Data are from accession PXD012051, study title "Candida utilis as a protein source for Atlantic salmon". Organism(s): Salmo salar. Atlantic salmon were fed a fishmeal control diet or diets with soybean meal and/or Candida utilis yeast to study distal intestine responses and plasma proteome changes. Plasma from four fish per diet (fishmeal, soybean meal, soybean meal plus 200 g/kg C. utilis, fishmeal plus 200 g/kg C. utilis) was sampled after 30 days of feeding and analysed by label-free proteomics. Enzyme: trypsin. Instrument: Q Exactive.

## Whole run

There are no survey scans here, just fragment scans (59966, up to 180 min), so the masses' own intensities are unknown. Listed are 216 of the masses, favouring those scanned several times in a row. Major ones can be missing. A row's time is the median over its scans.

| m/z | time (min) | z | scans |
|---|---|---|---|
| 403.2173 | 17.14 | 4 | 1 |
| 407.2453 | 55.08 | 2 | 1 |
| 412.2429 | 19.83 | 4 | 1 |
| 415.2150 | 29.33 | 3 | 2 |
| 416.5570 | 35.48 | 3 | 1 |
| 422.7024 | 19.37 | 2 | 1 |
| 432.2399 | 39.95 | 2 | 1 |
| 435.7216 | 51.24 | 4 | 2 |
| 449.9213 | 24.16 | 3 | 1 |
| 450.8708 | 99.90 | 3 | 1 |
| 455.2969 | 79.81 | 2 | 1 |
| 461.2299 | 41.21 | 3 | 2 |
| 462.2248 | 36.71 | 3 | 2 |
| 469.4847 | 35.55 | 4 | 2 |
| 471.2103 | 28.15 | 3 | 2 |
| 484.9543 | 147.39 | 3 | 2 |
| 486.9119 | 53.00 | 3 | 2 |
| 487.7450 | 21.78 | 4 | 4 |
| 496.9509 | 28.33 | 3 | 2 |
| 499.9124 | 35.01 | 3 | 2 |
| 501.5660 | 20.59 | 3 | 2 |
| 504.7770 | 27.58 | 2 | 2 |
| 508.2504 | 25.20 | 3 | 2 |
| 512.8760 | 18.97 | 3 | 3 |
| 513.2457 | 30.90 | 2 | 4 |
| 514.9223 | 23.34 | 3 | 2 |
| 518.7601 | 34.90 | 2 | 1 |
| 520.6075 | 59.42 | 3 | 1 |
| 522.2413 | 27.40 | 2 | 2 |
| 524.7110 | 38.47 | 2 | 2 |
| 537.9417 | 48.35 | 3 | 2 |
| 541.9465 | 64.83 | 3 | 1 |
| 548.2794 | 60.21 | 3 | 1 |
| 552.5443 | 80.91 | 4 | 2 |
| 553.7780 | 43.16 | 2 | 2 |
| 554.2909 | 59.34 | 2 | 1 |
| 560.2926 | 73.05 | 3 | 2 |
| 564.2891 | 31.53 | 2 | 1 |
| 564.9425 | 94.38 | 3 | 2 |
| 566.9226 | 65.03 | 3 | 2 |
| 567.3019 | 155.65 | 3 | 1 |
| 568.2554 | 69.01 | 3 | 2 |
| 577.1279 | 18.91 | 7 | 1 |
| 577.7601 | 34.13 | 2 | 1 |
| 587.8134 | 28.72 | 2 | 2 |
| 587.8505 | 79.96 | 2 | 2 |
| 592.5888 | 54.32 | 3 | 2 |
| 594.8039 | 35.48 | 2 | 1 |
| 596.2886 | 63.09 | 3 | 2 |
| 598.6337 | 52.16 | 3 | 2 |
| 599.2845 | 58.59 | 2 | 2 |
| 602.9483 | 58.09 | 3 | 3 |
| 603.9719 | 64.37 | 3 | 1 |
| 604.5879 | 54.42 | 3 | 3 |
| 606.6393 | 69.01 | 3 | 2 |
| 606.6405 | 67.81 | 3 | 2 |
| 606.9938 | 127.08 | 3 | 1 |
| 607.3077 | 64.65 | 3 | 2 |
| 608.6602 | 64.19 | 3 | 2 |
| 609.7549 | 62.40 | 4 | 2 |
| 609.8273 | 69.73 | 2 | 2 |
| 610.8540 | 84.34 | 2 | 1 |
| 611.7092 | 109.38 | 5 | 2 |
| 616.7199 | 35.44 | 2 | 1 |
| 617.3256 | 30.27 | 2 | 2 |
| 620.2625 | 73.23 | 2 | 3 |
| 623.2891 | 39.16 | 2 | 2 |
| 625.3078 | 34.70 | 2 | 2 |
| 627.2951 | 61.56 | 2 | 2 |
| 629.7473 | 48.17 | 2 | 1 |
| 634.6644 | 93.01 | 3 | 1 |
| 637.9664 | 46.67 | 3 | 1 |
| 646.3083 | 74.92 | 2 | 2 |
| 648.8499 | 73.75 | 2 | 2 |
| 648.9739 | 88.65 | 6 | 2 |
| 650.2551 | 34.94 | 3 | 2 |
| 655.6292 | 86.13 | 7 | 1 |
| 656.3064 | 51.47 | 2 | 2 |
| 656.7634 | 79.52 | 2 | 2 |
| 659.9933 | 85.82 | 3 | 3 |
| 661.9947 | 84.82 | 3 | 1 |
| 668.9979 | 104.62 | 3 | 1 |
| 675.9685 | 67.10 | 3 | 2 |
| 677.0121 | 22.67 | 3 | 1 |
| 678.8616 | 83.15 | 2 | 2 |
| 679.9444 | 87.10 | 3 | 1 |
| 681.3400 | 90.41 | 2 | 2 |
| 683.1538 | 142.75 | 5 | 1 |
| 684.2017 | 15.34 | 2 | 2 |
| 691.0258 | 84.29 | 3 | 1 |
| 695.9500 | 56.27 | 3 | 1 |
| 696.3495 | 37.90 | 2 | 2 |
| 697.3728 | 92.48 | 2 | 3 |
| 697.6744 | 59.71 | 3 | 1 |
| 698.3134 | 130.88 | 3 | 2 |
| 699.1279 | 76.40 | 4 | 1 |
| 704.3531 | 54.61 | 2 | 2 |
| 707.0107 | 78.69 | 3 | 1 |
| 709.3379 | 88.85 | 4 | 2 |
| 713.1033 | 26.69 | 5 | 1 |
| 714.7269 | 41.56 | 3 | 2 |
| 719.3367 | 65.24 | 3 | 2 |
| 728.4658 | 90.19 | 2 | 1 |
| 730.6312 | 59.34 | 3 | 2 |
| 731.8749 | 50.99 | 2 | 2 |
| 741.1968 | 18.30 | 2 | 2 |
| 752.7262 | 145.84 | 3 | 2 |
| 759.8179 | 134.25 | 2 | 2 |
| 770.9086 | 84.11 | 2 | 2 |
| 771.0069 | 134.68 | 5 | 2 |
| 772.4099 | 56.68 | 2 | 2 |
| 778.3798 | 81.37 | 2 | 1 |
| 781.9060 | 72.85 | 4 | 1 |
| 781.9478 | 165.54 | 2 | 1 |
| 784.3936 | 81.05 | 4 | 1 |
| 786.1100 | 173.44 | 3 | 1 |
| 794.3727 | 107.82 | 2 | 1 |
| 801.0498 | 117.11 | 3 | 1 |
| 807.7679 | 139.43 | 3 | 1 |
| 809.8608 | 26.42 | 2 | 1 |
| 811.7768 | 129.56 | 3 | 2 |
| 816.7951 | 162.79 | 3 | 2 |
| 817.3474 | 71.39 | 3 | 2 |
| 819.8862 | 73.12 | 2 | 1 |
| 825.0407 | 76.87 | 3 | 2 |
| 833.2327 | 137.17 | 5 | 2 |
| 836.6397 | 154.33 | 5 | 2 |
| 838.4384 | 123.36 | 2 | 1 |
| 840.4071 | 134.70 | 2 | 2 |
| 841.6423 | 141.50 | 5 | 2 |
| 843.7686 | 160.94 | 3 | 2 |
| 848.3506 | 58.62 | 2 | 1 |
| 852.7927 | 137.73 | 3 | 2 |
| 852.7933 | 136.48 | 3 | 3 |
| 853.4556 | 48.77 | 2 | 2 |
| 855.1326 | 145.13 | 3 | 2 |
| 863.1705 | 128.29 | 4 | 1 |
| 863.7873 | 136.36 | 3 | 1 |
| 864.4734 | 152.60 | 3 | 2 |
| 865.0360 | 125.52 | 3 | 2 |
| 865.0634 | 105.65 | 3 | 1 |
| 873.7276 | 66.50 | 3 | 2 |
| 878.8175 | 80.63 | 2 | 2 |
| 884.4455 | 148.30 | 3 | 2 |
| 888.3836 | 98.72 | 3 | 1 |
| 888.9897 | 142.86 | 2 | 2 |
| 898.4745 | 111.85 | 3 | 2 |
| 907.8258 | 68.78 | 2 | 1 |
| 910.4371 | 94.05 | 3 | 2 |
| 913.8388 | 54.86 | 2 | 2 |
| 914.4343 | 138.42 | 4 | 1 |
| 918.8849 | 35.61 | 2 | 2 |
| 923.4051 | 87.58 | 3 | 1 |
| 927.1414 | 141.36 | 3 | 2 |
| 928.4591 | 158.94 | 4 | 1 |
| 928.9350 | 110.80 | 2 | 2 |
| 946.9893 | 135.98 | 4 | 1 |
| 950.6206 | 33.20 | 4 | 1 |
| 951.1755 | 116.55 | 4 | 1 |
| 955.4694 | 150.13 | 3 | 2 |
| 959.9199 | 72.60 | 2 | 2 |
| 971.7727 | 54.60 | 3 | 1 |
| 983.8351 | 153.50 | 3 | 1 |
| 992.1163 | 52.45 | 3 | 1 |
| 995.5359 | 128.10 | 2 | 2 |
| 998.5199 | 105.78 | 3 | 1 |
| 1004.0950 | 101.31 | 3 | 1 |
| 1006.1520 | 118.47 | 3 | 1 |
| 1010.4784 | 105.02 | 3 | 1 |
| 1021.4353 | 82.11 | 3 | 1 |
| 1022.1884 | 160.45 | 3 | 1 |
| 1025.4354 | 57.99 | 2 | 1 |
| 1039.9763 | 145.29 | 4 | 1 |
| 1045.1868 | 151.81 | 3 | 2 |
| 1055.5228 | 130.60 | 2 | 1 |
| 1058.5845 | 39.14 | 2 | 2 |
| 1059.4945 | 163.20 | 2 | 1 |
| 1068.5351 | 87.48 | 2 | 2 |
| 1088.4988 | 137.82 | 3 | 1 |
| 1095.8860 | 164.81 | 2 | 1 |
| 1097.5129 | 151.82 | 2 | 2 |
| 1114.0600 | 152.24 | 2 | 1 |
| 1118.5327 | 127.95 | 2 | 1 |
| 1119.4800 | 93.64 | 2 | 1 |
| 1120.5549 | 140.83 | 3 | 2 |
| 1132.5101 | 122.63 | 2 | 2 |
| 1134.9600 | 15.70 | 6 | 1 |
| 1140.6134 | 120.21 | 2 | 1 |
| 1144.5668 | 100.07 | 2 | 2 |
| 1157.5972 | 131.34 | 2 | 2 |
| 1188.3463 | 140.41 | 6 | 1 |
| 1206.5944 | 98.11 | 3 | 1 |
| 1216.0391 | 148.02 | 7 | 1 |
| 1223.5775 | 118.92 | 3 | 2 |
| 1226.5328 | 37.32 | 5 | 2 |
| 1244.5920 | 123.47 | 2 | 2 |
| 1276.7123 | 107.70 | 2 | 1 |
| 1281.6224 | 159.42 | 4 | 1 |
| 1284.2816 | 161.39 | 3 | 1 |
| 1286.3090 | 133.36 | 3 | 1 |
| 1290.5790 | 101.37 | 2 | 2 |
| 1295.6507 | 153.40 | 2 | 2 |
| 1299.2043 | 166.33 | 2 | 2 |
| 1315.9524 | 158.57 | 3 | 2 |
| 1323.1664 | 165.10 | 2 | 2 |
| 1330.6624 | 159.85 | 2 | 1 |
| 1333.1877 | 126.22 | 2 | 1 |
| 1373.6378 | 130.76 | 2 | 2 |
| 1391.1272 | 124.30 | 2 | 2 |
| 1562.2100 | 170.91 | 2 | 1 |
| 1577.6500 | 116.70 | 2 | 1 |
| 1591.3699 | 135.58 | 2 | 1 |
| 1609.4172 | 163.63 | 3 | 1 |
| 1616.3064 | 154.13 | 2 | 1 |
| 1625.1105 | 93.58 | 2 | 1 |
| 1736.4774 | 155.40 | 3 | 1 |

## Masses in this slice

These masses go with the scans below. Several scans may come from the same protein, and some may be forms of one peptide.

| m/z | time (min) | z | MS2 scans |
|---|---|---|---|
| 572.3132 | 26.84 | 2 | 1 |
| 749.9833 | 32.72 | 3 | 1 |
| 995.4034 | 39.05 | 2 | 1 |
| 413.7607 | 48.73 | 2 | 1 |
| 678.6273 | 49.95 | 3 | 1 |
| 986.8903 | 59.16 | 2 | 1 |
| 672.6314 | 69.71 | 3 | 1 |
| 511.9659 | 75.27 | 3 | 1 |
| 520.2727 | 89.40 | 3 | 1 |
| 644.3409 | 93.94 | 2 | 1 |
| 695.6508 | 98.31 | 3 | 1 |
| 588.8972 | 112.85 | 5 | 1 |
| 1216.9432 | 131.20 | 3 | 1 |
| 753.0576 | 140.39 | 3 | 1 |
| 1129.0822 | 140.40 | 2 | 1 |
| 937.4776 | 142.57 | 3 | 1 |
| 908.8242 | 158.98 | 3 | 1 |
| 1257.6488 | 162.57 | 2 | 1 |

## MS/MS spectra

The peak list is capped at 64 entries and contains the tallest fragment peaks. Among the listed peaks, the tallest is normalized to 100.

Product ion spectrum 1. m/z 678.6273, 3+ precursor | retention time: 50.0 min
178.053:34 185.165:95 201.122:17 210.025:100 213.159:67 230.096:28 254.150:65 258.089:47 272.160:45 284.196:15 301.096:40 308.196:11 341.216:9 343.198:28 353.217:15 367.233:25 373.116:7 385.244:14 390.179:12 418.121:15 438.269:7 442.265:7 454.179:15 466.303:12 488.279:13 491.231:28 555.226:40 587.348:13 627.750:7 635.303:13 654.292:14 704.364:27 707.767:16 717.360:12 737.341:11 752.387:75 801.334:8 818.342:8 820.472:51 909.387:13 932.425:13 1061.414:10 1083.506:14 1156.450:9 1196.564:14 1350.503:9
Leading candidate: IVATTAPC[+57.0215]C[+57.0215]SGDMITC[+57.0215]M[+15.9949]K isolated at M+2
Match confidence: 85%
Runners-up: none of these, 15%
Source protein: Albumin 2-like (LOC106570911, A0A1S3M7K5)
Peak identities:
178.053 34 unknown
185.165 95 a2
201.122 17 unknown
210.025 100 unknown
213.159 67 b2
230.096 28 unknown
254.150 65 VAT-18 internal
258.089 47 unknown
272.160 45 VAT internal
284.196 15 b3
301.096 40 unknown
308.196 11 unknown
341.216 9 unknown
343.198 28 unknown
353.217 15 unknown
367.233 25 b4-18
373.116 7 unknown
385.244 14 b4
390.179 12 y3-64
418.121 15 PC[+57.0215]C[+57.0215] internal
438.269 7 unknown
442.265 7 unknown
454.179 15 y3
466.303 12 unknown
488.279 13 unknown
491.231 28 y4-64
555.226 40 y4
587.348 13 unknown
627.750 7 unknown
635.303 13 unknown
654.292 14 unknown
704.364 27 unknown
707.767 16 unknown
717.360 12 unknown
737.341 11 unknown
752.387 75 unknown
801.334 8 unknown
818.342 8 unknown
820.472 51 unknown
909.387 13 unknown
932.425 13 unknown
1061.414 10 unknown
1083.506 14 unknown
1156.450 9 unknown
1196.564 14 unknown
1350.503 9 unknown

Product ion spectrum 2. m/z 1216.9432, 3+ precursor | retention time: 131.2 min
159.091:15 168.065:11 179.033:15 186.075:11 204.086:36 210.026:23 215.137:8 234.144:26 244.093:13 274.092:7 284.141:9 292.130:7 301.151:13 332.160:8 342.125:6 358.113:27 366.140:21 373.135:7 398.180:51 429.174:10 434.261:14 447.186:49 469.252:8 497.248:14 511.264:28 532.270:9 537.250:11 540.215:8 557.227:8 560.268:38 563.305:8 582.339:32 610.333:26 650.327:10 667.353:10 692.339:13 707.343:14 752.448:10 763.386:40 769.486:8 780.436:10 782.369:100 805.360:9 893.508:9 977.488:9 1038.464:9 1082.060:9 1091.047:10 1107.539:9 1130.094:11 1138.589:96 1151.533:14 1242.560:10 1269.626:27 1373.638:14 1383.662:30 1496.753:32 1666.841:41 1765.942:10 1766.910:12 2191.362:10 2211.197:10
Leading candidate: none found

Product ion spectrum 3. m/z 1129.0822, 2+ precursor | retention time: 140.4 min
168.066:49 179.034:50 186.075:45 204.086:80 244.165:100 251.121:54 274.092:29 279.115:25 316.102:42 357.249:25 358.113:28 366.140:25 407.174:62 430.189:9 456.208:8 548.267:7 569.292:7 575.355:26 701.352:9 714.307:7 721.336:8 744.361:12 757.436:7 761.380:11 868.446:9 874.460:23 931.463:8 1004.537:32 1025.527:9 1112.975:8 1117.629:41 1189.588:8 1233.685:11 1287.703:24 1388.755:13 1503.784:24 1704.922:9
Leading candidate: FMQFSLDTGIISDNIAFLPK
Match confidence: 90%
Source protein: Lipocalin (LIPO, B5XCL8)
Peak identities:
168.066 49 unknown
179.034 50 unknown
186.075 45 unknown
204.086 80 unknown
244.165 100 y2
251.121 54 a2
274.092 29 unknown
279.115 25 b2
316.102 42 unknown
357.249 25 y3
358.113 28 unknown
366.140 25 unknown
407.174 62 b3
430.189 9 ISDN internal
456.208 8 unknown
548.267 7 unknown
569.292 7 unknown
575.355 26 y5
701.352 9 unknown
714.307 7 unknown
721.336 8 unknown
744.361 12 unknown
757.436 7 unknown
761.380 11 unknown
868.446 9 unknown
874.460 23 unknown
931.463 8 unknown
1004.537 32 y9
1025.527 9 unknown
1112.975 8 unknown
1117.629 41 y10
1189.588 8 unknown
1233.685 11 unknown
1287.703 24 unknown
1388.755 13 unknown
1503.784 24 unknown
1704.922 9 unknown

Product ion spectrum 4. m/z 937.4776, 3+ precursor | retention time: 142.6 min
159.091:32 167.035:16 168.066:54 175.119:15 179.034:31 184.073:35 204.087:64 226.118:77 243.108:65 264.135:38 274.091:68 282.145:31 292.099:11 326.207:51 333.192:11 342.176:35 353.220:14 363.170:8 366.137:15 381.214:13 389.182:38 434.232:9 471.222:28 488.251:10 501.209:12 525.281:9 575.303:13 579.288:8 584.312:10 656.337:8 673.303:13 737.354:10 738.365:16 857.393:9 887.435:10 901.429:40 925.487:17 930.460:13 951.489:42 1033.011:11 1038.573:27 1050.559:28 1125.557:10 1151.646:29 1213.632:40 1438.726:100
Leading candidate: NQVELAQFQNTVPQYVTLAEGFWK
Match confidence: 90%
Source protein: Complement component C7 (c7b, A0A1S3LH18)
Peak identities:
159.091 32 imm(W)
167.035 16 unknown
168.066 54 unknown
175.119 15 unknown
179.034 31 unknown
184.073 35 unknown
204.087 64 unknown
226.118 77 unknown
243.108 65 b2
264.135 38 unknown
274.091 68 unknown
282.145 31 unknown
292.099 11 unknown
326.207 51 unknown
333.192 11 y2
342.176 35 b3
353.220 14 unknown
363.170 8 unknown
366.137 15 unknown
381.214 13 unknown
389.182 38 PQY internal
434.232 9 unknown
471.222 28 b4
488.251 10 VPQY internal
501.209 12 unknown
525.281 9 unknown
575.303 13 unknown
579.288 8 unknown
584.312 10 b5
656.337 8 unknown
673.303 13 unknown
737.354 10 y6
738.365 16 unknown
857.393 9 unknown
887.435 10 unknown
901.429 40 unknown
925.487 17 unknown
930.460 13 b8
951.489 42 y8
1033.011 11 unknown
1038.573 27 unknown
1050.559 28 y9
1125.557 10 unknown
1151.646 29 unknown
1213.632 40 y10
1438.726 100 y12

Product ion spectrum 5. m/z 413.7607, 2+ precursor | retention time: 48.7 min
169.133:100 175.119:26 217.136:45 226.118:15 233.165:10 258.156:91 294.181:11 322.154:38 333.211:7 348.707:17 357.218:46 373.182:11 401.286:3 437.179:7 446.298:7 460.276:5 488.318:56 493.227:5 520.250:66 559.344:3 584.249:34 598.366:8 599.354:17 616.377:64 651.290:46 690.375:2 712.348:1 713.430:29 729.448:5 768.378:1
Leading candidate: LPQSILR
Match confidence: 99%
Source protein: Complement component C7 (c7b, A0A1S3LH18)
Peak identities:
169.133 100 unknown
175.119 26 y1
217.136 45 unknown
226.118 15 unknown
233.165 10 unknown
258.156 91 unknown
294.181 11 unknown
322.154 38 unknown
333.211 7 unknown
348.707 17 y6-17^2
357.218 46 y6^2
373.182 11 unknown
401.286 3 y3
437.179 7 unknown
446.298 7 unknown
460.276 5 unknown
488.318 56 y4
493.227 5 unknown
520.250 66 unknown
559.344 3 unknown
584.249 34 unknown
598.366 8 y5-18
599.354 17 y5-17
616.377 64 y5
651.290 46 unknown
690.375 2 unknown
712.348 1 unknown
713.430 29 y6
729.448 5 unknown
768.378 1 unknown

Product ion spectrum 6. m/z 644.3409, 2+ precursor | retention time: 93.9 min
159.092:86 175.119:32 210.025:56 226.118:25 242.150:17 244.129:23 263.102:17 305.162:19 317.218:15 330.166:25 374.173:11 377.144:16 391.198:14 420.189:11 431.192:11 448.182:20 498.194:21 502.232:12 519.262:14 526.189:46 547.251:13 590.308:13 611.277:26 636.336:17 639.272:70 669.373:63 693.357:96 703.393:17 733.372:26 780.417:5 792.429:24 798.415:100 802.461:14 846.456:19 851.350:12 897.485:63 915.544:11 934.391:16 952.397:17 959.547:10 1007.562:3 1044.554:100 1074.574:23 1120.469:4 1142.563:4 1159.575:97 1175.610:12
Leading candidate: KDFVESFIFR
Match confidence: 99%
Source protein: Albumin 2-like (LOC106570911, A0A1S3M7K5)
Peak identities:
159.092 86 unknown
175.119 32 y1
210.025 56 unknown
226.118 25 b2-18
242.150 17 unknown
244.129 23 b2
263.102 17 DF internal
305.162 19 y2-17
317.218 15 unknown
330.166 25 unknown
374.173 11 b3-17
377.144 16 unknown
391.198 14 b3
420.189 11 unknown
431.192 11 unknown
448.182 20 unknown
498.194 21 unknown
502.232 12 unknown
519.262 14 unknown
526.189 46 unknown
547.251 13 unknown
590.308 13 unknown
611.277 26 unknown
636.336 17 unknown
639.272 70 unknown
669.373 63 y5
693.357 96 unknown
703.393 17 unknown
733.372 26 unknown
780.417 5 unknown
792.429 24 unknown
798.415 100 y6
802.461 14 unknown
846.456 19 unknown
851.350 12 unknown
897.485 63 y7
915.544 11 unknown
934.391 16 unknown
952.397 17 unknown
959.547 10 unknown
1007.562 3 unknown
1044.554 100 y8
1074.574 23 unknown
1120.469 4 unknown
1142.563 4 y9-17
1159.575 97 y9
1175.610 12 unknown
Likely co-fragmented peptide: ITDLLSQLEEK, 2+, precursor 644.85. Ions: 330.17 -> b3; 733.37 -> y6; 846.46 -> y7; 959.55 -> y8; 1074.57 -> y9; 1175.61 -> y10

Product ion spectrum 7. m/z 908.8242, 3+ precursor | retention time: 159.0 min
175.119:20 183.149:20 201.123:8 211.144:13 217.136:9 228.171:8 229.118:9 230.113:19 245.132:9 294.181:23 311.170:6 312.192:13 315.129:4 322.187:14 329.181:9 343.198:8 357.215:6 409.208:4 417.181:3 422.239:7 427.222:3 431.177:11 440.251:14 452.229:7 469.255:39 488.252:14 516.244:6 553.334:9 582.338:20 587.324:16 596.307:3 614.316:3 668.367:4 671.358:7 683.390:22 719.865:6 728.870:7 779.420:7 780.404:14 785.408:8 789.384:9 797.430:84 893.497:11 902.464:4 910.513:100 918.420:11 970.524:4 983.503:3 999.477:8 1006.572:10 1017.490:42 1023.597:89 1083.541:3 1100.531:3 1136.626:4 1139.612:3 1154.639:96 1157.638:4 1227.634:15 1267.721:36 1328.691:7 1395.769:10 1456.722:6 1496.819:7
Leading candidate: VKEMVSDLDPLTQLMLINTIFFR isolated at M+1
Match confidence: 99%
Source protein: Protein Z-dependent protease inhibitor isoform X1 (LOC106596263, A0A1S3QUH2)
Peak identities:
175.119 20 y1
183.149 20 unknown
201.123 8 DL-28 internal
211.144 13 b2-17
217.136 9 LM-28 internal
228.171 8 b2
229.118 9 DL internal
230.113 19 TQ internal
245.132 9 LM internal
294.181 23 PLT-18 internal
311.170 6 INT-18 internal
312.192 13 PLT internal
315.129 4 unknown
322.187 14 y2
329.181 9 INT internal
343.198 8 LTQ internal
357.215 6 b3
409.208 4 unknown
417.181 3 unknown
422.239 7 unknown
427.222 3 unknown
431.177 11 SDLD internal
440.251 14 PLTQ internal
452.229 7 y3-17
469.255 39 y3
488.252 14 b4
516.244 6 unknown
553.334 9 PLTQL internal
582.338 20 y4
587.324 16 b5
596.307 3 unknown
614.316 3 b11^2
668.367 4 unknown
671.358 7 unknown
683.390 22 y5
719.865 6 b13-18^2
728.870 7 b13^2
779.420 7 y6-18
780.404 14 y6-17
785.408 8 b14^2
789.384 9 b7
797.430 84 y6
893.497 11 y7-17
902.464 4 b8
910.513 100 y7
918.420 11 unknown
970.524 4 unknown
983.503 3 unknown
999.477 8 b9-18
1006.572 10 y8-17
1017.490 42 b9
1023.597 89 y8
1083.541 3 unknown
1100.531 3 unknown
1136.626 4 y9-18
1139.612 3 unknown
1154.639 96 y9
1157.638 4 unknown
1227.634 15 b11
1267.721 36 y10
1328.691 7 unknown
1395.769 10 y11
1456.722 6 b13
1496.819 7 y12

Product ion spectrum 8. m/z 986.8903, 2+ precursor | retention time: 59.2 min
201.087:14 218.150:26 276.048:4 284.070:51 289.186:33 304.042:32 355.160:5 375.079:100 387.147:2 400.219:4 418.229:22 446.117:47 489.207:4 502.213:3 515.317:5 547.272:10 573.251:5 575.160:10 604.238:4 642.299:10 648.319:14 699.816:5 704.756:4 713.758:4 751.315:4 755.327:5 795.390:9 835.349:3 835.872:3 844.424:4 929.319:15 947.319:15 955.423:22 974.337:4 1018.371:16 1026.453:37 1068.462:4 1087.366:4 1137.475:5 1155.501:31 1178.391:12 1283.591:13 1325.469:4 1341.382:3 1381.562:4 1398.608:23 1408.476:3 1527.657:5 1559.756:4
Leading candidate: C[+39.9949]C[+57.0215]AAEDKEAC[+57.0215]FTEEAAK
Match confidence: 90%
Source protein: Albumin 2-like (LOC106570911, A0A1S3M7K5)
Peak identities:
201.087 14 AE internal
218.150 26 y2
276.048 4 a2
284.070 51 unknown
289.186 33 y3
304.042 32 b2
355.160 5 unknown
375.079 100 b3
387.147 2 unknown
400.219 4 y4-18
418.229 22 y4
446.117 47 b4
489.207 4 unknown
502.213 3 EDKE internal
515.317 5 unknown
547.272 10 y5
573.251 5 unknown
575.160 10 b5
604.238 4 unknown
642.299 10 y11^2
648.319 14 y6
699.816 5 y12^2
704.756 4 b12-18^2
713.758 4 b12^2
751.315 4 unknown
755.327 5 y13-18^2
795.390 9 y7
835.349 3 unknown
835.872 3 unknown
844.424 4 unknown
929.319 15 b8-18
947.319 15 b8
955.423 22 y8
974.337 4 unknown
1018.371 16 b9
1026.453 37 y9
1068.462 4 unknown
1087.366 4 unknown
1137.475 5 y10-18
1155.501 31 y10
1178.391 12 b10
1283.591 13 y11
1325.469 4 b11
1341.382 3 unknown
1381.562 4 unknown
1398.608 23 y12
1408.476 3 b12-18
1527.657 5 y13
1559.756 4 unknown

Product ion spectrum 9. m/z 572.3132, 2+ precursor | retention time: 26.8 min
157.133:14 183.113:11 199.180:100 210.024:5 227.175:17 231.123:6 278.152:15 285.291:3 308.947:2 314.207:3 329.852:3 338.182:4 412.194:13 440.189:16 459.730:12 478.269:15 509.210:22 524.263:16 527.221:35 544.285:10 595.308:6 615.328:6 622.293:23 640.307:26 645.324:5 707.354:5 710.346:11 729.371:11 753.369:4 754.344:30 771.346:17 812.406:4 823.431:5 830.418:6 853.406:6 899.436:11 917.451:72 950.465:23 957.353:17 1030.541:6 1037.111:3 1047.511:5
Leading candidate: IISTNHSIMK
Match confidence: 99%
Source protein: Albumin 2-like (LOC106570911, A0A1S3M7K5)
Peak identities:
157.133 14 unknown
183.113 11 unknown
199.180 100 a2
210.024 5 unknown
227.175 17 b2
231.123 6 unknown
278.152 15 y2
285.291 3 unknown
308.947 2 unknown
314.207 3 b3
329.852 3 unknown
338.182 4 HSI internal
412.194 13 unknown
440.189 16 STNH internal
459.730 12 unknown
478.269 15 y4
509.210 22 unknown
524.263 16 unknown
527.221 35 unknown
544.285 10 unknown
595.308 6 unknown
615.328 6 y5
622.293 23 unknown
640.307 26 unknown
645.324 5 unknown
707.354 5 unknown
710.346 11 unknown
729.371 11 y6
753.369 4 unknown
754.344 30 unknown
771.346 17 unknown
812.406 4 y7-18
823.431 5 unknown
830.418 6 y7
853.406 6 unknown
899.436 11 y8-18
917.451 72 y8
950.465 23 unknown
957.353 17 unknown
1030.541 6 y9
1037.111 3 unknown
1047.511 5 unknown

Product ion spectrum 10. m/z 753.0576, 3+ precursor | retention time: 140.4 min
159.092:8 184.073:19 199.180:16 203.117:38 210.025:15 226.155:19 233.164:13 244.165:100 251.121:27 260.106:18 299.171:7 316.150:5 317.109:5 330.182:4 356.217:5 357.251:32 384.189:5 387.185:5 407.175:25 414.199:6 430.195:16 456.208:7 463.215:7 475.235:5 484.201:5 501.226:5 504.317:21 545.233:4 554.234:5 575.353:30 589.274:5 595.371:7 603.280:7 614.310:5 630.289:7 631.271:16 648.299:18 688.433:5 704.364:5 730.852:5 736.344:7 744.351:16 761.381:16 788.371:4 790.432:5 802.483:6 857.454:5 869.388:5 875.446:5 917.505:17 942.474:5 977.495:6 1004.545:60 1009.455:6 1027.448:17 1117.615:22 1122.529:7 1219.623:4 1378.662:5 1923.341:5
The same neutral mass as scan 3, in a different charge state and at about the same time. Recurring here: that scan's b3, y2, y3, y5, y9 and y10.
Leading candidate: FMQFSLDTGIISDNIAFLPK
Match confidence: 99%
Source protein: Lipocalin (LIPO, B5XCL8)
Peak identities:
159.092 8 unknown
184.073 19 unknown
199.180 16 unknown
203.117 38 unknown
210.025 15 unknown
226.155 19 y2-18
233.164 13 unknown
244.165 100 y2
251.121 27 a2
260.106 18 MQ internal
299.171 7 NIA internal
316.150 5 SLD internal
317.109 5 SDN internal
330.182 4 unknown
356.217 5 unknown
357.251 32 y3
384.189 5 unknown
387.185 5 LDTG internal
407.175 25 b3
414.199 6 DNIA internal
430.195 16 ISDN internal
456.208 7 unknown
463.215 7 FSLD internal
475.235 5 unknown
484.201 5 unknown
501.226 5 unknown
504.317 21 y4
545.233 4 unknown
554.234 5 b4
575.353 30 y5
589.274 5 unknown
595.371 7 unknown
603.280 7 unknown
614.310 5 unknown
630.289 7 unknown
631.271 16 unknown
648.299 18 unknown
688.433 5 y6
704.364 5 unknown
730.852 5 unknown
736.344 7 b6-18
744.351 16 unknown
761.381 16 unknown
788.371 4 unknown
790.432 5 unknown
802.483 6 y7
857.454 5 unknown
869.388 5 b7
875.446 5 unknown
917.505 17 y8
942.474 5 unknown
977.495 6 unknown
1004.545 60 y9
1009.455 6 b9-18
1027.448 17 b9
1117.615 22 y10
1122.529 7 b10-18
1219.623 4 unknown
1378.662 5 unknown
1923.341 5 unknown

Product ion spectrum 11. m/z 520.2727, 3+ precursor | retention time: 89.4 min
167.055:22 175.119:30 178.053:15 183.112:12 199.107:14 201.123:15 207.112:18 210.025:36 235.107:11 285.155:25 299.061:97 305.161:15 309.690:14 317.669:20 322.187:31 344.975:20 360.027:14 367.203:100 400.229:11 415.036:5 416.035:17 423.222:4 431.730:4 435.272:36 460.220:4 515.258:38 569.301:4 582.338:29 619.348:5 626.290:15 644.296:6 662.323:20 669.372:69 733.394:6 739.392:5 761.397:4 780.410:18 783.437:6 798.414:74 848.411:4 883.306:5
Relative to scan 6, the neutral mass is about 271.13 Da heavier. Shared peaks include scan 6's y1, y5 and y6. Moved by the same mass: that scan's b2 to 515.26 (b4 here), b3 to 662.32 (b5 here).
Leading candidate: DRKDFVESFIFR
Match confidence: 99%
Source protein: Albumin 2-like (LOC106570911, A0A1S3M7K5)
Peak identities:
167.055 22 unknown
175.119 30 y1
178.053 15 unknown
183.112 12 unknown
199.107 14 unknown
201.123 15 unknown
207.112 18 SF-28 internal
210.025 36 unknown
235.107 11 SF internal
285.155 25 unknown
299.061 97 unknown
305.161 15 y2-17
309.690 14 unknown
317.669 20 unknown
322.187 31 y2
344.975 20 unknown
360.027 14 unknown
367.203 100 unknown
400.229 11 b3
415.036 5 unknown
416.035 17 unknown
423.222 4 unknown
431.730 4 unknown
435.272 36 y3
460.220 4 unknown
515.258 38 b4
569.301 4 unknown
582.338 29 y4
619.348 5 unknown
626.290 15 unknown
644.296 6 unknown
662.323 20 b5
669.372 69 y5
733.394 6 a6
739.392 5 unknown
761.397 4 b6
780.410 18 y6-18
783.437 6 unknown
798.414 74 y6
848.411 4 unknown
883.306 5 unknown

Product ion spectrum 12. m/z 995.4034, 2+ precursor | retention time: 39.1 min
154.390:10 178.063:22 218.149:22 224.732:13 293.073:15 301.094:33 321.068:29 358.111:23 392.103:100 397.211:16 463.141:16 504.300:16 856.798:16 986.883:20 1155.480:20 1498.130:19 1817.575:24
Compared with scan 8, this peptide measures about 17.03 Da heavier. Shared peaks include scan 8's y2. Moved by the same mass: that scan's b2 to 321.07, b3 to 392.10, b4 to 463.14.
Leading candidate: C[+57.0215]C[+57.0215]AAEDKEAC[+57.0215]FTEEAAK
Match confidence: 90%
Source protein: Albumin 2-like (LOC106570911, A0A1S3M7K5)
Peak identities:
154.390 10 unknown
178.063 22 unknown
218.149 22 y2
224.732 13 unknown
293.073 15 a2
301.094 33 unknown
321.068 29 b2
358.111 23 unknown
392.103 100 b3
397.211 16 unknown
463.141 16 b4
504.300 16 unknown
856.798 16 unknown
986.883 20 parent-17^2
1155.480 20 unknown
1498.130 19 unknown
1817.575 24 unknown

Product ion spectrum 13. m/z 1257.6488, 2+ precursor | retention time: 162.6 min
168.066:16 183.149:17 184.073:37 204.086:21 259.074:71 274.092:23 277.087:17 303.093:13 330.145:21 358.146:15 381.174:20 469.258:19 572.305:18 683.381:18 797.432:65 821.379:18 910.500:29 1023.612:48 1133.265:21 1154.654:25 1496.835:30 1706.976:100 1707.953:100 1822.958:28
Leading candidate: EM[+15.9949]VSDLDPLTQLMLINTIFFR isolated at M+2
Match confidence: 90%
Source protein: Protein Z-dependent protease inhibitor isoform X1 (LOC106596263, A0A1S3QUH2)
Peak identities:
168.066 16 unknown
183.149 17 unknown
184.073 37 unknown
204.086 21 unknown
259.074 71 b2-18
274.092 23 unknown
277.087 17 b2
303.093 13 unknown
330.145 21 unknown
358.146 15 b3-18
381.174 20 unknown
469.258 19 y3
572.305 18 unknown
683.381 18 y5
797.432 65 y6
821.379 18 unknown
910.500 29 y7
1023.612 48 y8
1133.265 21 unknown
1154.654 25 y9
1496.835 30 y12
1706.976 100 y14
1707.953 100 unknown
1822.958 28 unknown

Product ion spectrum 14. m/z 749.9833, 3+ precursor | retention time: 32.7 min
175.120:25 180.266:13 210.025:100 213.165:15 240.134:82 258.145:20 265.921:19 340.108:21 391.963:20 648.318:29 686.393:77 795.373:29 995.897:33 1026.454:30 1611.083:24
Leading candidate: EKC[+57.0215]C[+57.0215]AAEDKEAC[+57.0215]FTEEAAK isolated at M+1
Match confidence: 60%
Runners-up: none of these, 40%
Source protein: Albumin 2-like (LOC106570911, A0A1S3M7K5), if the peptide is right
Peak identities:
175.120 25 unknown
180.266 13 unknown
210.025 100 unknown
213.165 15 unknown
240.134 82 b2-18
258.145 20 b2
265.921 19 unknown
340.108 21 unknown
391.963 20 unknown
648.318 29 y6
686.393 77 unknown
795.373 29 y7
995.897 33 unknown
1026.454 30 y9
1611.083 24 unknown

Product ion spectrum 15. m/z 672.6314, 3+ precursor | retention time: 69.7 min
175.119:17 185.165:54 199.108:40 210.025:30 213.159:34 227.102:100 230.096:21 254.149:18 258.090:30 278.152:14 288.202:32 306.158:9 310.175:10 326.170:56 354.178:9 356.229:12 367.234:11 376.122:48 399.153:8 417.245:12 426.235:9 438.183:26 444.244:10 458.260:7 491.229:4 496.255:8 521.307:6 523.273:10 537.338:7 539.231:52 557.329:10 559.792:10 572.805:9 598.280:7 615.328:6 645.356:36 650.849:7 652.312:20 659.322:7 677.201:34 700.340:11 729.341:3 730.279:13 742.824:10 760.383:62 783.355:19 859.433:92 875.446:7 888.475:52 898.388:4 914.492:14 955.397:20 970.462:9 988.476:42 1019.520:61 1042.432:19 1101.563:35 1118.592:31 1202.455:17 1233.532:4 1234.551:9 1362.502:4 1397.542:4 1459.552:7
Leading candidate: IVATTAPC[+57.0215]C[+57.0215]SGDMITC[+57.0215]MK
Match confidence: 99%
Source protein: Albumin 2-like (LOC106570911, A0A1S3M7K5)
Peak identities:
175.119 17 unknown
185.165 54 a2
199.108 40 unknown
210.025 30 unknown
213.159 34 b2
227.102 100 unknown
230.096 21 unknown
254.149 18 unknown
258.090 30 unknown
278.152 14 y2
288.202 32 unknown
306.158 9 unknown
310.175 10 unknown
326.170 56 unknown
354.178 9 unknown
356.229 12 unknown
367.234 11 b4-18
376.122 48 unknown
399.153 8 unknown
417.245 12 unknown
426.235 9 unknown
438.183 26 y3
444.244 10 unknown
458.260 7 unknown
491.229 4 unknown
496.255 8 unknown
521.307 6 unknown
523.273 10 unknown
537.338 7 unknown
539.231 52 y4
557.329 10 b6
559.792 10 unknown
572.805 9 unknown
598.280 7 unknown
615.328 6 unknown
645.356 36 unknown
650.849 7 unknown
652.312 20 y5
659.322 7 unknown
677.201 34 PC[+57.0215]C[+57.0215]SGD internal
700.340 11 unknown
729.341 3 unknown
730.279 13 y12^2
742.824 10 unknown
760.383 62 unknown
783.355 19 y6
859.433 92 unknown
875.446 7 unknown
888.475 52 unknown
898.388 4 y7
914.492 14 unknown
955.397 20 y8
970.462 9 unknown
988.476 42 unknown
1019.520 61 unknown
1042.432 19 y9
1101.563 35 unknown
1118.592 31 unknown
1202.455 17 y10
1233.532 4 b12
1234.551 9 unknown
1362.502 4 y11
1397.542 4 unknown
1459.552 7 y12

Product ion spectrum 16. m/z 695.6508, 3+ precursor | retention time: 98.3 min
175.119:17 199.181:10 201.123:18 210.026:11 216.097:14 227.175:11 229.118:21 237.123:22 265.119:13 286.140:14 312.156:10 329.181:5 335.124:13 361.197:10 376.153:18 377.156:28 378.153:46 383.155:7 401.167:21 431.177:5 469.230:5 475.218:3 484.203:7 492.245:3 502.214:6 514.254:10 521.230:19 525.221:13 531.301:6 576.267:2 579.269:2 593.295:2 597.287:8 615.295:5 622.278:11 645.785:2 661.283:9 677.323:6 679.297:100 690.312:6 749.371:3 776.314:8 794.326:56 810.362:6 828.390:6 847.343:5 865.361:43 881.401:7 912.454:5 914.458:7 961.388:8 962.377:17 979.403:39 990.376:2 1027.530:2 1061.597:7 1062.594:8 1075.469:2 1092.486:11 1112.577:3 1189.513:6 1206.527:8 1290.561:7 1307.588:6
Leading candidate: GDLDLTYTNLNADGTC[+57.0215]WR
Match confidence: 99%
Source protein: Lipocalin (LIPO, B5XCL8)
Peak identities:
175.119 17 y1
199.181 10 unknown
201.123 18 DL-28 internal
210.026 11 unknown
216.097 14 TN internal
227.175 11 unknown
229.118 21 DL internal
237.123 22 TY-28 internal
265.119 13 TY internal
286.140 14 b3
312.156 10 unknown
329.181 5 TNL internal
335.124 13 unknown
361.197 10 y2
376.153 18 unknown
377.156 28 unknown
378.153 46 unknown
383.155 7 b4-18
401.167 21 b4
431.177 5 unknown
469.230 5 unknown
475.218 3 unknown
484.203 7 unknown
492.245 3 YTNL internal
502.214 6 unknown
514.254 10 b5
521.230 19 y3
525.221 13 unknown
531.301 6 unknown
576.267 2 unknown
579.269 2 unknown
593.295 2 unknown
597.287 8 b6-18
615.295 5 b6
622.278 11 y4
645.785 2 y11-17^2
661.283 9 y5-18
677.323 6 unknown
679.297 100 y5
690.312 6 unknown
749.371 3 unknown
776.314 8 y6-18
794.326 56 y6
810.362 6 unknown
828.390 6 unknown
847.343 5 y7-18
865.361 43 y7
881.401 7 unknown
912.454 5 unknown
914.458 7 unknown
961.388 8 y8-18
962.377 17 y8-17
979.403 39 y8
990.376 2 unknown
1027.530 2 unknown
1061.597 7 unknown
1062.594 8 unknown
1075.469 2 y9-17
1092.486 11 y9
1112.577 3 unknown
1189.513 6 y10-17
1206.527 8 y10
1290.561 7 y11-17
1307.588 6 y11

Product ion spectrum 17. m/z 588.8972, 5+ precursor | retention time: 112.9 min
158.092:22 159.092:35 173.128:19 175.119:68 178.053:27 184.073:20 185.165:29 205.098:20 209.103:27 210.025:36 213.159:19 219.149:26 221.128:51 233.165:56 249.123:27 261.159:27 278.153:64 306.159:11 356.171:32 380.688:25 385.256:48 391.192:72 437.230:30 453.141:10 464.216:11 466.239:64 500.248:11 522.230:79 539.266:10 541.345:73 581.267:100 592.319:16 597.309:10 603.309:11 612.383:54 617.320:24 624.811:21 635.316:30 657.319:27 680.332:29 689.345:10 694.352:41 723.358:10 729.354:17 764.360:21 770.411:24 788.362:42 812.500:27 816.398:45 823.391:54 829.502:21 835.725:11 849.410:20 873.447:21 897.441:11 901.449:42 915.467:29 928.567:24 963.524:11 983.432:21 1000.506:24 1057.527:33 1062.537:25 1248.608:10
Leading candidate: MAGRWWIVGFATNAQWFVSHKADMK isolated at M+3
Match confidence: 85%
Runners-up: none of these, 15%
Source protein: Lipocalin (LIPO, B5XCL8)
Peak identities:
158.092 22 unknown
159.092 35 imm(W)
173.128 19 unknown
175.119 68 unknown
178.053 27 unknown
184.073 20 unknown
185.165 29 unknown
205.098 20 unknown
209.103 27 unknown
210.025 36 unknown
213.159 19 unknown
219.149 26 unknown
221.128 51 unknown
233.165 56 unknown
249.123 27 unknown
261.159 27 unknown
278.153 64 y2
306.159 11 unknown
356.171 32 unknown
380.688 25 unknown
385.256 48 unknown
391.192 72 unknown
437.230 30 unknown
453.141 10 unknown
464.216 11 y4
466.239 64 unknown
500.248 11 unknown
522.230 79 unknown
539.266 10 unknown
541.345 73 unknown
581.267 100 unknown
592.319 16 y5
597.309 10 unknown
603.309 11 unknown
612.383 54 unknown
617.320 24 unknown
624.811 21 y10^2
635.316 30 unknown
657.319 27 unknown
680.332 29 b12-17^2
689.345 10 unknown
694.352 41 unknown
723.358 10 unknown
729.354 17 unknown
764.360 21 unknown
770.411 24 unknown
788.362 42 b6
812.500 27 unknown
816.398 45 y7
823.391 54 y14-17^2
829.502 21 unknown
835.725 11 unknown
849.410 20 unknown
873.447 21 a7
897.441 11 unknown
901.449 42 b7
915.467 29 y8
928.567 24 unknown
963.524 11 unknown
983.432 21 unknown
1000.506 24 b8
1057.527 33 b9
1062.537 25 y9
1248.608 10 y10

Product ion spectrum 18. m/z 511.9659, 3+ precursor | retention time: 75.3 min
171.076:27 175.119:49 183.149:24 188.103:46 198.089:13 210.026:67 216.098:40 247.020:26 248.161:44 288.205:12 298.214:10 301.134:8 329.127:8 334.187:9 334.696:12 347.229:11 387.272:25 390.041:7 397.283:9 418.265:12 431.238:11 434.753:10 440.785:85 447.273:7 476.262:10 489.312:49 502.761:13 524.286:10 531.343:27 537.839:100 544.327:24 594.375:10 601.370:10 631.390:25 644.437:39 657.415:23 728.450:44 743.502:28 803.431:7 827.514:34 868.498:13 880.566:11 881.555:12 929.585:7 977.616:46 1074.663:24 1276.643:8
Leading candidate: NTMLPPHVILAVTK
Match confidence: 99%
Source protein: Albumin 2-like (LOC106570911, A0A1S3M7K5)
Peak identities:
171.076 27 unknown
175.119 49 unknown
183.149 24 unknown
188.103 46 a2
198.089 13 b2-18
210.026 67 unknown
216.098 40 b2
247.020 26 unknown
248.161 44 y2
288.205 12 unknown
298.214 10 ILA internal
301.134 8 unknown
329.127 8 b3-18
334.187 9 PHV internal
334.696 12 unknown
347.229 11 y3
387.272 25 unknown
390.041 7 unknown
397.283 9 VILA internal
418.265 12 y4
431.238 11 PPHV internal
434.753 10 unknown
440.785 85 y8^2
447.273 7 PHVI internal
476.262 10 unknown
489.312 49 y9^2
502.761 13 unknown
524.286 10 unknown
531.343 27 y5
537.839 100 y10^2
544.327 24 PPHVI internal
594.375 10 y11^2
601.370 10 unknown
631.390 25 PHVILA internal
644.437 39 y6
657.415 23 unknown
728.450 44 unknown
743.502 28 y7
803.431 7 unknown
827.514 34 unknown
868.498 13 unknown
880.566 11 y8
881.555 12 unknown
929.585 7 unknown
977.616 46 y9
1074.663 24 y10
1276.643 8 unknown

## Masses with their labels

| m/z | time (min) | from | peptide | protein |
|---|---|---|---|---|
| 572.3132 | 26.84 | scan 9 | IISTNHSIMK | Albumin 2-like (A0A1S3M7K5) |
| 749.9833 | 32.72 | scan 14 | EKC[+57.0215]C[+57.0215]AAEDKEAC[+57.0215]FTEEAAK isolated at M+1 (uncertain) | Albumin 2-like (A0A1S3M7K5), if the peptide is right |
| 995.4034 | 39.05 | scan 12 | C[+57.0215]C[+57.0215]AAEDKEAC[+57.0215]FTEEAAK | Albumin 2-like (A0A1S3M7K5) |
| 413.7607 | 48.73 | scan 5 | LPQSILR | c7b |
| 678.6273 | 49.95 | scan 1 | IVATTAPC[+57.0215]C[+57.0215]SGDMITC[+57.0215]M[+15.9949]K isolated at M+2 | Albumin 2-like (A0A1S3M7K5) |
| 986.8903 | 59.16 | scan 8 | C[+39.9949]C[+57.0215]AAEDKEAC[+57.0215]FTEEAAK | Albumin 2-like (A0A1S3M7K5) |
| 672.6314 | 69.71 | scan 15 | IVATTAPC[+57.0215]C[+57.0215]SGDMITC[+57.0215]MK | Albumin 2-like (A0A1S3M7K5) |
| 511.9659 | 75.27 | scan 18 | NTMLPPHVILAVTK | Albumin 2-like (A0A1S3M7K5) |
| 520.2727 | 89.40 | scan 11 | DRKDFVESFIFR | Albumin 2-like (A0A1S3M7K5) |
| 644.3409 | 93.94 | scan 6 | KDFVESFIFR | Albumin 2-like (A0A1S3M7K5) |
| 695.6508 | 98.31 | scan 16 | GDLDLTYTNLNADGTC[+57.0215]WR | LIPO |
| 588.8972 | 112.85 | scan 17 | MAGRWWIVGFATNAQWFVSHKADMK isolated at M+3 | LIPO |
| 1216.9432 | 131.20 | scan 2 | unknown | - |
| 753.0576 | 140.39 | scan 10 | FMQFSLDTGIISDNIAFLPK | LIPO |
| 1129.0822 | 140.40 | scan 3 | FMQFSLDTGIISDNIAFLPK | LIPO |
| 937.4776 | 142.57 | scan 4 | NQVELAQFQNTVPQYVTLAEGFWK | c7b |
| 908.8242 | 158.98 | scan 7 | VKEMVSDLDPLTQLMLINTIFFR isolated at M+1 | Protein Z-dependent protease inhibitor isoform X1 (A0A1S3QUH2) |
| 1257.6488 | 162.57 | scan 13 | EM[+15.9949]VSDLDPLTQLMLINTIFFR isolated at M+2 | Protein Z-dependent protease inhibitor isoform X1 (A0A1S3QUH2) |

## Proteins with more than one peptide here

- Scans 1, 6, 8, 9, 11, 12, 15 and 18: 6 peptides of Albumin 2-like (LOC106570911, A0A1S3M7K5). These scans cover residues 146-157, 162-175, 256-273, 569-578 and 581-597 of its 608 residues. Scan 14 may belong here too.
- Scans 3, 10, 16 and 17: 3 peptides of Lipocalin (LIPO, B5XCL8). These scans cover residues 31-55, 67-84 and 155-174 of its 181 residues.
- Scans 4 and 5: 2 peptides of Complement component C7 (c7b, A0A1S3LH18). These scans cover residues 181-187 and 243-266 of its 812 residues.
- Scans 7 and 13: 2 peptides of Protein Z-dependent protease inhibitor isoform X1 (LOC106596263, A0A1S3QUH2). These scans cover residues 176-198 of its 405 residues.